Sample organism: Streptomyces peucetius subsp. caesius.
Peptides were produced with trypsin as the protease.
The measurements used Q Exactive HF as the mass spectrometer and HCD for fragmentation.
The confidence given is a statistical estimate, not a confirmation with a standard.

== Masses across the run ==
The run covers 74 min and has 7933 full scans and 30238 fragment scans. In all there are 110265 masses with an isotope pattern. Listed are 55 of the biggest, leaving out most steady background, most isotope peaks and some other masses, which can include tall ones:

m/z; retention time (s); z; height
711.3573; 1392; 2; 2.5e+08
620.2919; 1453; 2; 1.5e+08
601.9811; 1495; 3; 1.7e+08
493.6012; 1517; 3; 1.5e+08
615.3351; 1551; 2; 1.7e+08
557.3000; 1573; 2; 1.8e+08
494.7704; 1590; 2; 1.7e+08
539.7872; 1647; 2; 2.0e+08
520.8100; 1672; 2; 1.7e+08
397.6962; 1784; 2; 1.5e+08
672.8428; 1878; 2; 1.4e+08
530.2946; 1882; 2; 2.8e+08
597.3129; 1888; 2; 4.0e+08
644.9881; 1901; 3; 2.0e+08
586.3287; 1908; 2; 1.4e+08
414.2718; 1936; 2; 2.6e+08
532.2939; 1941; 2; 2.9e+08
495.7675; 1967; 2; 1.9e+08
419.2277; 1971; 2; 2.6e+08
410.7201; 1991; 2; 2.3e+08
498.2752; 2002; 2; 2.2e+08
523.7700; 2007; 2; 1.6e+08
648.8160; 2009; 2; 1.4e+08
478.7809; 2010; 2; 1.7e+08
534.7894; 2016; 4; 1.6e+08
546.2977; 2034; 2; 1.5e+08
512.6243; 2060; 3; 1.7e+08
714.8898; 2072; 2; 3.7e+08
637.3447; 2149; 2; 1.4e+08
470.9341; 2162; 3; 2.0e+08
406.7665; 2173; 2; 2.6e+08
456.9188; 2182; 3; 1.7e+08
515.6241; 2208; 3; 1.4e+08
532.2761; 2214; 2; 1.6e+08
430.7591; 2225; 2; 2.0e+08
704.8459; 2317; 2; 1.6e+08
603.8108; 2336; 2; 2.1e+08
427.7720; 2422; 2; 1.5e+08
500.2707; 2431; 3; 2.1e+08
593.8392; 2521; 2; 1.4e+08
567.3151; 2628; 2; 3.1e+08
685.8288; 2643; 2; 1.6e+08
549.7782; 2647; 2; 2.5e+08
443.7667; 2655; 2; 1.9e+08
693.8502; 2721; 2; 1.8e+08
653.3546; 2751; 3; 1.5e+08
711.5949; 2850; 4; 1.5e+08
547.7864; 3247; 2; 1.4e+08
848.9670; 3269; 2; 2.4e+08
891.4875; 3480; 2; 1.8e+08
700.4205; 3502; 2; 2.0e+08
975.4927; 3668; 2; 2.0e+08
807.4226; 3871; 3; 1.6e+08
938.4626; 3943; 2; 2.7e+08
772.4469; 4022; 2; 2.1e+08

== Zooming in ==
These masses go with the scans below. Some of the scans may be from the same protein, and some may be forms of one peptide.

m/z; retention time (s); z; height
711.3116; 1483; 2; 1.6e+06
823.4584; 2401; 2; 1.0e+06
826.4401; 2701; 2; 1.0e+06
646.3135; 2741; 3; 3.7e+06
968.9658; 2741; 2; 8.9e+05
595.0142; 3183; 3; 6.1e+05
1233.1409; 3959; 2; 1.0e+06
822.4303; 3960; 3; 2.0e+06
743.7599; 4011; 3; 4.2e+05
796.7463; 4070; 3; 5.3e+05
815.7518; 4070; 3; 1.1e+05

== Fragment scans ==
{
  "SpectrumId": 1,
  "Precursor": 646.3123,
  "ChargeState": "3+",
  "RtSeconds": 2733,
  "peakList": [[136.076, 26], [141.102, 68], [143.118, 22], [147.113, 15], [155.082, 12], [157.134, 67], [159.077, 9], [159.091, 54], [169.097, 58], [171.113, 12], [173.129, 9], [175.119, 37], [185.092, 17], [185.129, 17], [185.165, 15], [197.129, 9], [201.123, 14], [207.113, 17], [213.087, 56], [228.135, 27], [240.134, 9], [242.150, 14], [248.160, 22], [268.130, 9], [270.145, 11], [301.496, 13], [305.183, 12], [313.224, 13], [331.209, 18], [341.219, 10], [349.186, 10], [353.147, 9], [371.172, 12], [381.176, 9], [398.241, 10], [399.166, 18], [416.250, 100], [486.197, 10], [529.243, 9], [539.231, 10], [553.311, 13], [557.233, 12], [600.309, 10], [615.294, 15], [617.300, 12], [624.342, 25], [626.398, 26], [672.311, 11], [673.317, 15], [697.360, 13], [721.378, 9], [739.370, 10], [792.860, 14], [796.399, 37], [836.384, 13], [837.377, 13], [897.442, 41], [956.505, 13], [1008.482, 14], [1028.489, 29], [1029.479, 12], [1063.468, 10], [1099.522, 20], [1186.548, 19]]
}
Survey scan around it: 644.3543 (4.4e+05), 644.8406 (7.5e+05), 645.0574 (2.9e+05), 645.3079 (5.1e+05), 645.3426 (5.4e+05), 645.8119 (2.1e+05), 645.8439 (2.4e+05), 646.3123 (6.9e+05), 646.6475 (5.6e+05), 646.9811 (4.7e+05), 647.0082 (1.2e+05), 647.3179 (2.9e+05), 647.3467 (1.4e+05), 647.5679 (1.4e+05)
Interpreted peaks: 147.113 = y1+ | 157.134 = a2+ | 159.091 = W immonium | 185.129 = b2+ | 248.160 = y2+ | 270.145 = internal PAT | 381.176 = internal PAPD | 398.241 = y4-H2O+ | 399.166 = internal PDW | 416.250 = y4+ | 486.197 = internal PDWS | 553.311 = y5+ | 557.233 = internal PDWSA | 624.342 = y6+ | 739.370 = y7+ | 792.860 = y15++ | 796.399 = y8+ | 836.384 = b17-H2O++ | 897.442 = y9+ | 1028.489 = y10+ | 1099.522 = y11+ | 1186.548 = y12+
Shortlist:
#1 ALPAPDWSAMTGDAHPATK: 0.99

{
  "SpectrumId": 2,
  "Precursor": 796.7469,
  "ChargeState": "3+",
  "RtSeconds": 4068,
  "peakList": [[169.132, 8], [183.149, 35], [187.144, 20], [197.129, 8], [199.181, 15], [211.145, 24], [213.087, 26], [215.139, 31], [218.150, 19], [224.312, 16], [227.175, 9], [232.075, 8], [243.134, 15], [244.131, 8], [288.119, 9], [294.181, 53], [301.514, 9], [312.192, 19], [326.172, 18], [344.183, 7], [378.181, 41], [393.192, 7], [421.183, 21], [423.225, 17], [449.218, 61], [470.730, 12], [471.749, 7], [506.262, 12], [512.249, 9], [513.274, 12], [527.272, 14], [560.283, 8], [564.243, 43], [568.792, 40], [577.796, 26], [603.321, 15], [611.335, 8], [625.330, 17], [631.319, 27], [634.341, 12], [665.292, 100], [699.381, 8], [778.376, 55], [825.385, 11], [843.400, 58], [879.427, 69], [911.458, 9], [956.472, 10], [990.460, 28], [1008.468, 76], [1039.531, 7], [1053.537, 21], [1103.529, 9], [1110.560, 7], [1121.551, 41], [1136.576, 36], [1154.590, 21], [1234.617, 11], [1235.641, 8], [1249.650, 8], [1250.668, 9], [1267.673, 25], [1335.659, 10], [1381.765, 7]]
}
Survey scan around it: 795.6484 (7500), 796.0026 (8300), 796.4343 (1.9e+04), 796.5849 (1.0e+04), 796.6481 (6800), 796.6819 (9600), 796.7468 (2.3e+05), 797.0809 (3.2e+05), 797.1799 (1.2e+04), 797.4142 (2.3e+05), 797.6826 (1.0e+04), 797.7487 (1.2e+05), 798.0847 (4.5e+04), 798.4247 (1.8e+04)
Interpreted peaks: 183.149 = internal PL-CO | 187.144 = internal LT-CO | 197.129 = internal LT-H2O | 199.181 = internal LL-CO | 211.145 = internal PL | 213.087 = internal PD | 215.139 = internal LT | 218.150 = y2+ | 227.175 = internal LL | 232.075 = internal AC(cam) | 243.134 = internal LE | 288.119 = internal TDA | 294.181 = internal PLT-H2O | 312.192 = internal PLT | 326.172 = internal LPD | 344.183 = internal LET | 378.181 = y3+ | 421.183 = b4+ | 423.225 = internal PLPD | 449.218 = y4+ | 470.730 = b9++ | 527.272 = b10++ | 564.243 = y5+ | 568.792 = b11-H2O++ | 577.796 = b11++ | 603.321 = a6+ | 625.330 = b12-H2O++ | 631.319 = b6+ | 634.341 = b12++ | 665.292 = y6+ | 778.376 = y7+ | 825.385 = b8-H2O+ | 843.400 = b8+ | 879.427 = y8+ | 990.460 = y9-H2O+ | 1008.468 = y9+ | 1053.537 = b10+ | 1121.551 = y10+ | 1136.576 = b11-H2O+ | 1154.590 = b11+ | 1249.650 = b12-H2O+ | 1267.673 = b12+
Shortlist:
#1 GPEHPLPDPLTLLETLTDAC(cam)AK: 0.99

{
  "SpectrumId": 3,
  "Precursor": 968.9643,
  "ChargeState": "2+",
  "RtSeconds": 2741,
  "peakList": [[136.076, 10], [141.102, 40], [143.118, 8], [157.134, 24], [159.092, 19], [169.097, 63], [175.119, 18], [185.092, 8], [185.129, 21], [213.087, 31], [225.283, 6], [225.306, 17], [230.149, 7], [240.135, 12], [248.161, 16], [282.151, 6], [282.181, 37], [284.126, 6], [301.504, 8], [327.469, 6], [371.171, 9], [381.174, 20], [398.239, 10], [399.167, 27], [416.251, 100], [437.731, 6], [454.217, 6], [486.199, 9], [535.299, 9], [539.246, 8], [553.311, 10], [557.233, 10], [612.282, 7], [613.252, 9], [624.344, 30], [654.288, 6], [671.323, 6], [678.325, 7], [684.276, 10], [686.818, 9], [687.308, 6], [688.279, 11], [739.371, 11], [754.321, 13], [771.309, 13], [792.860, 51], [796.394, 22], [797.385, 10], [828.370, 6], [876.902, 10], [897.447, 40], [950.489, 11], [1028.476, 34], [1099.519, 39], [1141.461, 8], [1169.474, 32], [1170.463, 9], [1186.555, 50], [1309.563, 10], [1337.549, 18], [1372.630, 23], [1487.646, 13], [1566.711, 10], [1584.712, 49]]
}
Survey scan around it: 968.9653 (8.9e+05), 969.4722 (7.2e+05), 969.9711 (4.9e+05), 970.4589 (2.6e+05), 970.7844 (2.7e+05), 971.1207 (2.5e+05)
The same neutral mass as scan 1, in a different charge state and at about the same time. Recurring here: scan 1's y6+, y7+, y8+, y9+, y10+, y11+, y12+ and y15++.
Interpreted peaks: 141.102 = internal PA-CO | 157.134 = a2+ | 159.092 = W immonium | 169.097 = internal PA | 185.092 = internal PD-CO | 185.129 = b2+ | 213.087 = internal PD | 230.149 = y2-H2O+ | 248.161 = y2+ | 282.181 = b3+ | 284.126 = internal APD | 381.174 = internal PAPD | 398.239 = y4-H2O+ | 399.167 = internal PDW | 416.251 = y4+ | 486.199 = internal PDWS | 535.299 = y5-H2O+ | 553.311 = y5+ | 557.233 = internal PDWSA | 624.344 = y6+ | 654.288 = internal PAPDWS | 686.818 = y13++ | 688.279 = internal PDWSAM | 739.371 = y7+ | 792.860 = y15++ | 796.394 = y8+ | 828.370 = y16++ | 876.902 = y17++ | 897.447 = y9+ | 1028.476 = y10+ | 1099.519 = y11+ | 1186.555 = y12+ | 1372.630 = y13+ | 1487.646 = y14+ | 1566.711 = y15-H2O+ | 1584.712 = y15+
Shortlist:
#1 ALPAPDWSAMTGDAHPATK: 0.99

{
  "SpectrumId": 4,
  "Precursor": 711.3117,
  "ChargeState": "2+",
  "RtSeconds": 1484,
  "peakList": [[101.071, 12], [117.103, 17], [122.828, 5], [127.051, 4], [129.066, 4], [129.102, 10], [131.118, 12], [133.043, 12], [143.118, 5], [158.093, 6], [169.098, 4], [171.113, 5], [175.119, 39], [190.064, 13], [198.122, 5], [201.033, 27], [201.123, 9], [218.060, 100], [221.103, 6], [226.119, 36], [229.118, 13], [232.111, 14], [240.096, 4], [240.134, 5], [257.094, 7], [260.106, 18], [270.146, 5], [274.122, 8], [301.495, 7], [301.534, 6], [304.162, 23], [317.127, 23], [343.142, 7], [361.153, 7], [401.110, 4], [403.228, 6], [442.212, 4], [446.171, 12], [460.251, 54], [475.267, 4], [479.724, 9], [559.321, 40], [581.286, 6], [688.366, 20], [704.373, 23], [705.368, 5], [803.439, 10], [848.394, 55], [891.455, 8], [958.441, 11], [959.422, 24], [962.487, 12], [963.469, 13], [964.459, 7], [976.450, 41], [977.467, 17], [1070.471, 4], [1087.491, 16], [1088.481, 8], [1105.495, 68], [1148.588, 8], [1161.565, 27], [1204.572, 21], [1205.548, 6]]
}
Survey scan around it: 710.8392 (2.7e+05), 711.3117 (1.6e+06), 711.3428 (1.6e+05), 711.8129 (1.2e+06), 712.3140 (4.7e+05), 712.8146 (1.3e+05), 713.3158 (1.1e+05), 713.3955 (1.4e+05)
Interpreted peaks: 101.071 = Q immonium | 133.043 = C(cam) immonium | 158.093 = y1-NH3+ | 175.119 = y1+ | 190.064 = a2+ | 201.123 = internal VE-CO | 218.060 = b2+ | 229.118 = internal VE | 304.162 = y2+ | 317.127 = b3+ | 403.228 = y3+ | 446.171 = b4+ | 460.251 = y4+ | 479.724 = y8-H2O++ | 559.321 = y5+ | 688.366 = y6+ | 848.394 = y7+ | 958.441 = y8-H2O+ | 959.422 = y8-NH3+ | 976.450 = y8+ | 1087.491 = y9-H2O+ | 1105.495 = y9+ | 1204.572 = y10+
Shortlist:
#1 GC(cam)VEQC(cam)EVGVER: 0.99
Probable co-eluting peptide: VC(cam)PTC(cam)VGTGQVSR/2 at m/z 710.84, with 260.106 = b2+ | 704.373 = y7+ | 803.439 = y8+ | 963.469 = y9+ | 1161.565 = y11+

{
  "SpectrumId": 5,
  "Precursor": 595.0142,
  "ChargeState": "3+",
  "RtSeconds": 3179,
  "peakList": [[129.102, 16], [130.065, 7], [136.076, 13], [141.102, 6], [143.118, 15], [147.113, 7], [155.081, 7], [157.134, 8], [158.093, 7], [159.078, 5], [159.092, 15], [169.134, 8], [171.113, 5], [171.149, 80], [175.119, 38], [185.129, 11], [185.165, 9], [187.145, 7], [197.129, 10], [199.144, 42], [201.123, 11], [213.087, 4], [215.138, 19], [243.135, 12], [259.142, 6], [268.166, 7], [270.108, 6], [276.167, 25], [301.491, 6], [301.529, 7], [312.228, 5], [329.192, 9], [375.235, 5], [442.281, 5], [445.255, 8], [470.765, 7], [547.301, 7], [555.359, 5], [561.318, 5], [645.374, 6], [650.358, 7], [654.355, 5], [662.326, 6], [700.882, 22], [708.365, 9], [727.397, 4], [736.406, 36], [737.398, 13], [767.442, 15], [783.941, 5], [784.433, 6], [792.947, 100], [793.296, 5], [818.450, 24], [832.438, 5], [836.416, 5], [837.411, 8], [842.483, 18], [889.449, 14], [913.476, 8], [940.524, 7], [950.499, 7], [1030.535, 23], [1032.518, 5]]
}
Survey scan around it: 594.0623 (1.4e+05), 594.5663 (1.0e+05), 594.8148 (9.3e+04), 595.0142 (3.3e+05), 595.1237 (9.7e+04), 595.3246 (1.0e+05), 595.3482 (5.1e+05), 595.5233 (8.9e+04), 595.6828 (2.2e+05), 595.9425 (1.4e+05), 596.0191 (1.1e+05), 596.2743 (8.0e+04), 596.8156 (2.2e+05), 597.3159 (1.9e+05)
Interpreted peaks: 157.134 = internal LA-CO | 158.093 = y1-NH3+ | 159.092 = W immonium | 171.149 = a2+ | 175.119 = y1+ | 185.129 = internal LA | 187.145 = internal TI-CO | 197.129 = internal TI-H2O | 199.144 = b2+ | 201.123 = internal SL | 213.087 = internal PD | 215.138 = internal TI | 259.142 = y2-NH3+ | 270.108 = internal PDG | 276.167 = y2+ | 312.228 = b3+ | 329.192 = y5-NH3++ | 375.235 = y3+ | 442.281 = internal ATIR | 561.318 = y4+ | 650.358 = y11++ | 700.882 = y12++ | 727.397 = y13-H2O++ | 736.406 = y13++ | 783.941 = y14-H2O++ | 784.433 = y14-NH3++ | 792.947 = y14++ | 818.450 = y7+ | 842.483 = y15++ | 1030.535 = y9+
Shortlist:
#1 VVLATIRPDGSLWVTR: 0.99

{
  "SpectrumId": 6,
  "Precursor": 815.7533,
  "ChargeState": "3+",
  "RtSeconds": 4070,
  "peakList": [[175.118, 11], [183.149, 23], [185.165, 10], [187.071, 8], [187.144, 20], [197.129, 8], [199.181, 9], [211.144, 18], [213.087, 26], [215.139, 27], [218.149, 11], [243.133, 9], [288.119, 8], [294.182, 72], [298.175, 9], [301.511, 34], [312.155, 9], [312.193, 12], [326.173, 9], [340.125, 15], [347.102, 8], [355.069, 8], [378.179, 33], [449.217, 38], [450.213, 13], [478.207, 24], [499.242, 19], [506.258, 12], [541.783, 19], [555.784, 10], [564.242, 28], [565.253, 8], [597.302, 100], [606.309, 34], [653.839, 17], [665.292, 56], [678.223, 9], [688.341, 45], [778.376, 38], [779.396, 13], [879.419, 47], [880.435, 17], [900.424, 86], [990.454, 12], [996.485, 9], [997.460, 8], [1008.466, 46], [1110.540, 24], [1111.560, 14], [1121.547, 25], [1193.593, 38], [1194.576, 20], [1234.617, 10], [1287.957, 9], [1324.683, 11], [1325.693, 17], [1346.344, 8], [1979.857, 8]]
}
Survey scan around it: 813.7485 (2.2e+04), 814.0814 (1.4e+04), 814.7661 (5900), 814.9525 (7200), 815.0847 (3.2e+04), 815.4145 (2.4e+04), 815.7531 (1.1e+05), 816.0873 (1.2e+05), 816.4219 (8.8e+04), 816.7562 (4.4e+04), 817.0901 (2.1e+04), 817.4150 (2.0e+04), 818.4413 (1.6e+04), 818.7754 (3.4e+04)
Interpreted peaks: 183.149 = internal PL-CO | 187.071 = internal DA | 187.144 = internal LT-CO | 197.129 = internal LT-H2O | 211.144 = internal PL | 213.087 = internal PD | 215.139 = internal LT | 218.149 = y2+ | 243.133 = internal LE | 288.119 = internal TDA | 294.182 = internal PLT-H2O | 312.193 = internal PLT | 326.173 = internal LPD | 347.102 = internal DAC(cam) | 378.179 = y3+ | 449.217 = y4+ | 478.207 = b4+ | 499.242 = b9++ | 555.784 = b10++ | 564.242 = y5+ | 597.302 = b11-H2O++ | 606.309 = b11++ | 653.839 = b12-H2O++ | 665.292 = y6+ | 688.341 = b6+ | 778.376 = y7+ | 879.419 = y8+ | 900.424 = b8+ | 990.454 = y9-H2O+ | 997.460 = b9+ | 1008.466 = y9+ | 1110.540 = b10+ | 1121.547 = y10+ | 1193.593 = b11-H2O+ | 1234.617 = y11+ | 1324.683 = b12+ | 1325.693 = b12+ iso1
Shortlist:
#1 GPEH(cam)PLPDPLTLLETLTDAC(cam)AK: 0.35
#2 (cam)-GPEHPLPDPLTLLETLTDAC(cam)AK: 0.25
#3 GPE(cam)HPLPDPLTLLETLTDAC(cam)AK: 0.10
#4 something else: 0.30

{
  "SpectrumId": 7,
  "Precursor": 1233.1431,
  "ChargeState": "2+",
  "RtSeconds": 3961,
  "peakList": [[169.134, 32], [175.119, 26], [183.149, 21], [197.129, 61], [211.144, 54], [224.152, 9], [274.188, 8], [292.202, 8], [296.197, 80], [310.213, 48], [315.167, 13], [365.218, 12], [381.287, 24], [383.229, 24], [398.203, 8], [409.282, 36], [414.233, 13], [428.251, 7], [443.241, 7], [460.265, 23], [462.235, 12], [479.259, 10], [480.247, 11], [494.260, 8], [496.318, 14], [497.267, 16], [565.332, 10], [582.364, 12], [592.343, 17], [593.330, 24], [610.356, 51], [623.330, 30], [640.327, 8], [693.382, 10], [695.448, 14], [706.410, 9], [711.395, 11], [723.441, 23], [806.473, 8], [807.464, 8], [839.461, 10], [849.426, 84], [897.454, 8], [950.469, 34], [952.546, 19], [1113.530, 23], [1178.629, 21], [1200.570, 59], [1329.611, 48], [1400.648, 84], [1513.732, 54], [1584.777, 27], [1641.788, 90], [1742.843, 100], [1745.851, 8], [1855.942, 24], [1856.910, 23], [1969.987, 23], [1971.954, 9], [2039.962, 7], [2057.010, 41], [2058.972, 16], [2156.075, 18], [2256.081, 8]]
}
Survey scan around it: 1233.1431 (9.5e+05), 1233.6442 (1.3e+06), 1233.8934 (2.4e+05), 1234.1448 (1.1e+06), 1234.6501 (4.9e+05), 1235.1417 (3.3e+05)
Interpreted peaks: 169.134 = internal PV-CO | 175.119 = y1+ | 183.149 = a2+ | 197.129 = internal PV | 211.144 = b2+ | 274.188 = y2+ | 292.202 = b3-H2O+ | 296.197 = internal PVV | 310.213 = b3+ | 315.167 = internal SNL | 381.287 = a4+ | 383.229 = internal PVVS | 409.282 = b4+ | 414.233 = internal VSNL | 443.241 = y3-NH3+ | 460.265 = y3+ | 496.318 = b5+ | 582.364 = a6+ | 592.343 = b6-H2O+ | 593.330 = b6-NH3+ | 610.356 = b6+ | 623.330 = y4+ | 695.448 = a7+ | 706.410 = b7-NH3+ | 723.441 = b7+ | 806.473 = b8-H2O+ | 807.464 = b8-NH3+ | 849.426 = y6+ | 950.469 = y7+ | 952.546 = b10+ | 1113.530 = y8+ | 1200.570 = y9+ | 1329.611 = y10+ | 1400.648 = y11+ | 1513.732 = y12+ | 1584.777 = y13+ | 1641.788 = y14+ | 1742.843 = y15+ | 2039.962 = y18-NH3+ | 2057.010 = y18+ | 2156.075 = y19+
Shortlist:
#1 IPVVSNLTGALAESYTPEYWVR: 0.99

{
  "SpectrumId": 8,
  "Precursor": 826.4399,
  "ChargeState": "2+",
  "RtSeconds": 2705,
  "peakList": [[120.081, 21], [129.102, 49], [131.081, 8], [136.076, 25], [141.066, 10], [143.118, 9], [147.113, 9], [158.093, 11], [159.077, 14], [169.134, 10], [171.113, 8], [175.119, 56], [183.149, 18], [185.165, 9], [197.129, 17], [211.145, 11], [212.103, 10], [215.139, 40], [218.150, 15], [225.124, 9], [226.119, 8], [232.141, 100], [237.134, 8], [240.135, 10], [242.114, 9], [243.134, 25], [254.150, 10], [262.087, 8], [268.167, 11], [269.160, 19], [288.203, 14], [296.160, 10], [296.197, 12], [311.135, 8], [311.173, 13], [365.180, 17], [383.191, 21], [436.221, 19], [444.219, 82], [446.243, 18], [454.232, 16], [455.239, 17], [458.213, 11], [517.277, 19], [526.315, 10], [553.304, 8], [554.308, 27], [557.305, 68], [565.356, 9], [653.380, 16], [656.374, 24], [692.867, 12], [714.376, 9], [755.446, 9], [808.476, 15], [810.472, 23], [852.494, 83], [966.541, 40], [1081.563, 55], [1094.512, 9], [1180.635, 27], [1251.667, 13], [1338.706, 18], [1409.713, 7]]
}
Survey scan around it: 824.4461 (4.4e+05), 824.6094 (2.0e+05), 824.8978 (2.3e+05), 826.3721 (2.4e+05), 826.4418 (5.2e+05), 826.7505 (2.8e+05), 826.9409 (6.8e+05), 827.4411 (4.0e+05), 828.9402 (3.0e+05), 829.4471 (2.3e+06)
Interpreted peaks: 131.081 = internal AS-CO | 141.066 = internal AS-H2O | 143.118 = internal AV-CO | 158.093 = y1-NH3+ | 159.077 = internal AS | 169.134 = internal PV-CO | 171.113 = internal AV | 175.119 = y1+ | 183.149 = internal LP-CO | 197.129 = internal PV | 211.145 = internal LP | 212.103 = internal NP | 215.139 = a2+ | 225.124 = b2-H2O+ | 232.141 = y2+ | 243.134 = b2+ | 296.160 = b3-H2O+ | 296.197 = internal PVV | 311.173 = internal NPV | 383.191 = b4-H2O+ | 444.219 = y4+ | 454.232 = b5-H2O+ | 553.304 = b6-H2O+ | 557.305 = y5+ | 656.374 = y6+ | 755.446 = y7+ | 852.494 = y8+ | 966.541 = y9+ | 1081.563 = y10+ | 1180.635 = y11+ | 1251.667 = y12+ | 1338.706 = y13+
Shortlist:
#1 ELASAVDNPVVLPDGR: 0.99

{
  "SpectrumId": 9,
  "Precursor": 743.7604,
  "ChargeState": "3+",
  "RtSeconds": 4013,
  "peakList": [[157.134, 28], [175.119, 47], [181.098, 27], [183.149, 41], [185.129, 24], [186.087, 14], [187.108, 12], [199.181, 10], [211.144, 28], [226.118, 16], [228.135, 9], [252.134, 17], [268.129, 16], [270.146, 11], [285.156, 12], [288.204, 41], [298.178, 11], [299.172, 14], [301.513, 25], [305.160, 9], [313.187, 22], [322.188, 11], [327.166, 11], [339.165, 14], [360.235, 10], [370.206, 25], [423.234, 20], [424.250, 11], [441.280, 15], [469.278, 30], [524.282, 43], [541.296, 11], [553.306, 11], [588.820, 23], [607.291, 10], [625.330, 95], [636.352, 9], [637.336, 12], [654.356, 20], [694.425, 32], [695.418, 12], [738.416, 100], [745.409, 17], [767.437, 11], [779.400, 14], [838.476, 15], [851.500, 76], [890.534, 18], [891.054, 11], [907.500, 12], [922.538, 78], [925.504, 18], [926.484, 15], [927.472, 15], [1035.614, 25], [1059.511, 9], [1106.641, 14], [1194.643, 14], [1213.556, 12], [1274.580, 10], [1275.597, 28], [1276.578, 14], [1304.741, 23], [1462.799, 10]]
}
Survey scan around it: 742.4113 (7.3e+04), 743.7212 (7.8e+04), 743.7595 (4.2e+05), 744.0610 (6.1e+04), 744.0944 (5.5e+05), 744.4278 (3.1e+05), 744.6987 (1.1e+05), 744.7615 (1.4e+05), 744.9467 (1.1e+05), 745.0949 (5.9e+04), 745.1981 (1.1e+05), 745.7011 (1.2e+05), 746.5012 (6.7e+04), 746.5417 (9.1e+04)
Interpreted peaks: 157.134 = a2+ | 175.119 = y1+ | 185.129 = b2+ | 186.087 = internal QG | 252.134 = internal PTA-H2O | 270.146 = internal PTA | 285.156 = internal QGV | 299.172 = internal LQG | 305.160 = y2-NH3+ | 313.187 = b3+ | 322.188 = y2+ | 370.206 = b4+ | 423.234 = y3+ | 441.280 = a5+ | 469.278 = b5+ | 524.282 = y4+ | 625.330 = y5+ | 636.352 = b8-H2O+ | 637.336 = b8-NH3+ | 654.356 = b8+ | 738.416 = y6+ | 767.437 = b9+ | 838.476 = b10+ | 851.500 = y7+ | 907.500 = b11-H2O+ | 922.538 = y8+ | 925.504 = b11+ | 1035.614 = y9+ | 1106.641 = y10+ | 1194.643 = b14+ | 1304.741 = y12+ | 1462.799 = y14+
Shortlist:
#1 ALQGVGGAIASPTALALITTTFR: 0.99

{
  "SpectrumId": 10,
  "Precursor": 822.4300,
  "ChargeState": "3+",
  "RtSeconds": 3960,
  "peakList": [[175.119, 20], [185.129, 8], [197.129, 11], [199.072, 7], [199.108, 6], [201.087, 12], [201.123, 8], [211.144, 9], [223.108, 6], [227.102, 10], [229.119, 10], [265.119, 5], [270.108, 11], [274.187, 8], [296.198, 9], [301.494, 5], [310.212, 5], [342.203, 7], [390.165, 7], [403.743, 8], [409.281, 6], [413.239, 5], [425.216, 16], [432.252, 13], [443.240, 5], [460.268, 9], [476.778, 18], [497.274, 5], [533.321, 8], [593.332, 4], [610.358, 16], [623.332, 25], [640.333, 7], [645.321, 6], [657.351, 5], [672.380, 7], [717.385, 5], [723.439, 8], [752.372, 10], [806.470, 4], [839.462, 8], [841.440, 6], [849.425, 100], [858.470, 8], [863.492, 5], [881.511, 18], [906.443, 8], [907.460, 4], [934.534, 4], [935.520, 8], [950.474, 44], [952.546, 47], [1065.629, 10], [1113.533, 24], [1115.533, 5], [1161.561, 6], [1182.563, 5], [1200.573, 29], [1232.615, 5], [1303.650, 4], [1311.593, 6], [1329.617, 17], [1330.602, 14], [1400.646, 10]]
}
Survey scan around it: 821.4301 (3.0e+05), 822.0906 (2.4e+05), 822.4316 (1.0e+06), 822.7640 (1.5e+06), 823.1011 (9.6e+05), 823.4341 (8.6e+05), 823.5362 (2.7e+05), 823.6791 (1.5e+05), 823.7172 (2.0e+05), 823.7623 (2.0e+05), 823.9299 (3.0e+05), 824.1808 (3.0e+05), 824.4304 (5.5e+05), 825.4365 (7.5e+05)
Same neutral mass as scan 7, in a different charge state and at about the same time. Shared peaks include that scan's y3+, y4+, y6+, y7+, y8+, y9+, y10+ and y11+.
Interpreted peaks: 175.119 = y1+ | 185.129 = internal AL | 197.129 = internal PV | 199.108 = internal TP | 201.087 = internal AE | 211.144 = b2+ | 227.102 = internal PE | 265.119 = internal YT | 274.187 = y2+ | 296.198 = internal PVV | 310.212 = b3+ | 390.165 = internal PEY | 409.281 = b4+ | 425.216 = y6++ | 443.240 = y3-NH3+ | 460.268 = y3+ | 497.274 = internal PVVSN | 593.332 = b6-NH3+ | 610.358 = b6+ | 623.332 = y4+ | 723.439 = b7+ | 752.372 = y5+ | 806.470 = b8-H2O+ | 849.425 = y6+ | 863.492 = b9-H2O+ | 881.511 = b9+ | 934.534 = b10-H2O+ | 935.520 = b10-NH3+ | 950.474 = y7+ | 952.546 = b10+ | 1065.629 = b11+ | 1113.533 = y8+ | 1182.563 = y9-H2O+ | 1200.573 = y9+ | 1311.593 = y10-H2O+ | 1329.617 = y10+ | 1400.646 = y11+
Shortlist:
#1 IPVVSNLTGALAESYTPEYWVR: 0.99

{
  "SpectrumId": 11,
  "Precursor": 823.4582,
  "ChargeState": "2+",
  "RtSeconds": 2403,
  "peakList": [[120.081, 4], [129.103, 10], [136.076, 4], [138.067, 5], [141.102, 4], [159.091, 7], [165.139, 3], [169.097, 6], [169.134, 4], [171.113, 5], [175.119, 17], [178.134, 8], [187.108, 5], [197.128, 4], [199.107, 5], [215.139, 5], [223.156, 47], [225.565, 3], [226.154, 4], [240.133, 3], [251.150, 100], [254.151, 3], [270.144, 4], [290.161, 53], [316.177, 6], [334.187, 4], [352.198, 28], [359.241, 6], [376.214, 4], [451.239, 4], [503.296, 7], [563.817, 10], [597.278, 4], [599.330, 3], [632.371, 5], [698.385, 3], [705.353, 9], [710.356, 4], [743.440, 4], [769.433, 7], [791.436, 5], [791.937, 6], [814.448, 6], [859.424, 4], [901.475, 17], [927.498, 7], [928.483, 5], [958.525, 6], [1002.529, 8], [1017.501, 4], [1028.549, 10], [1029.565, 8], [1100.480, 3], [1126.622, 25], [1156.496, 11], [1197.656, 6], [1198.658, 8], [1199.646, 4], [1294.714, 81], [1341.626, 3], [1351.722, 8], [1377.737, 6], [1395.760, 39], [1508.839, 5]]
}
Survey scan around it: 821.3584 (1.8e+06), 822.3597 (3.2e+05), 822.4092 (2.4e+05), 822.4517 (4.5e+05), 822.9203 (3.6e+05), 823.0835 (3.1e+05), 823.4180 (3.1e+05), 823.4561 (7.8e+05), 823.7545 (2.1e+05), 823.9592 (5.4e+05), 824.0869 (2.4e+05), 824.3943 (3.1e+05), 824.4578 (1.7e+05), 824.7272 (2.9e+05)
Interpreted peaks: 141.102 = internal PA-CO | 169.097 = internal PA | 171.113 = internal TP-CO | 175.119 = y1+ | 197.128 = internal LT-H2O | 199.107 = internal TP | 215.139 = internal LT | 223.156 = a2+ | 240.133 = internal APA | 251.150 = b2+ | 270.144 = internal TPA | 334.187 = b3-H2O+ | 352.198 = b3+ | 359.241 = y3+ | 563.817 = y11++ | 599.330 = y12++ | 698.385 = y14++ | 743.440 = y7+ | 814.448 = p-H2O++ | 958.525 = y9+ | 1029.565 = y10+ | 1126.622 = y11+ | 1197.656 = y12+ | 1198.658 = y12+ iso1 | 1294.714 = y13+ | 1377.737 = y14-H2O+ | 1395.760 = y14+ | 1508.839 = y15+
Shortlist:
#1 HLTPAPASQAAIEALR: 0.99

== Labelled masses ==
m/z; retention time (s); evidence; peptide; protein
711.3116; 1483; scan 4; GC(cam)VEQC(cam)EVGVER; -
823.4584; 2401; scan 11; HLTPAPASQAAIEALR; hutH
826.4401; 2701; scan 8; ELASAVDNPVVLPDGR; hutH
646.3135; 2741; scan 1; ALPAPDWSAMTGDAHPATK; -
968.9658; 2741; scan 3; ALPAPDWSAMTGDAHPATK; -
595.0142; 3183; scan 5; VVLATIRPDGSLWVTR; -
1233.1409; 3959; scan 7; IPVVSNLTGALAESYTPEYWVR; -
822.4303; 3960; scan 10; IPVVSNLTGALAESYTPEYWVR; -
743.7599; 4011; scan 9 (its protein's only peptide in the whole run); ALQGVGGAIASPTALALITTTFR; MFS transporter (A0ABY6ID17) (rests on one peptide)
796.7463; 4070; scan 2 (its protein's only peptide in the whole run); GPEHPLPDPLTLLETLTDAC(cam)AK; Bifunctional DNA primase/polymerase (A0ABY6I4G8) (rests on one peptide)
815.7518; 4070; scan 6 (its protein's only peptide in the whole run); GPEH(cam)PLPDPLTLLETLTDAC(cam)AK (only a guess); Bifunctional DNA primase/polymerase (A0ABY6I4G8), if the peptide is right (rests on one peptide)

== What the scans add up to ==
- Scans 8 and 11: 2 peptides of Histidine ammonia-lyase (hutH, A0ABY6IHZ8). These scans cover residues 309-324 and 457-472 of its 513 residues.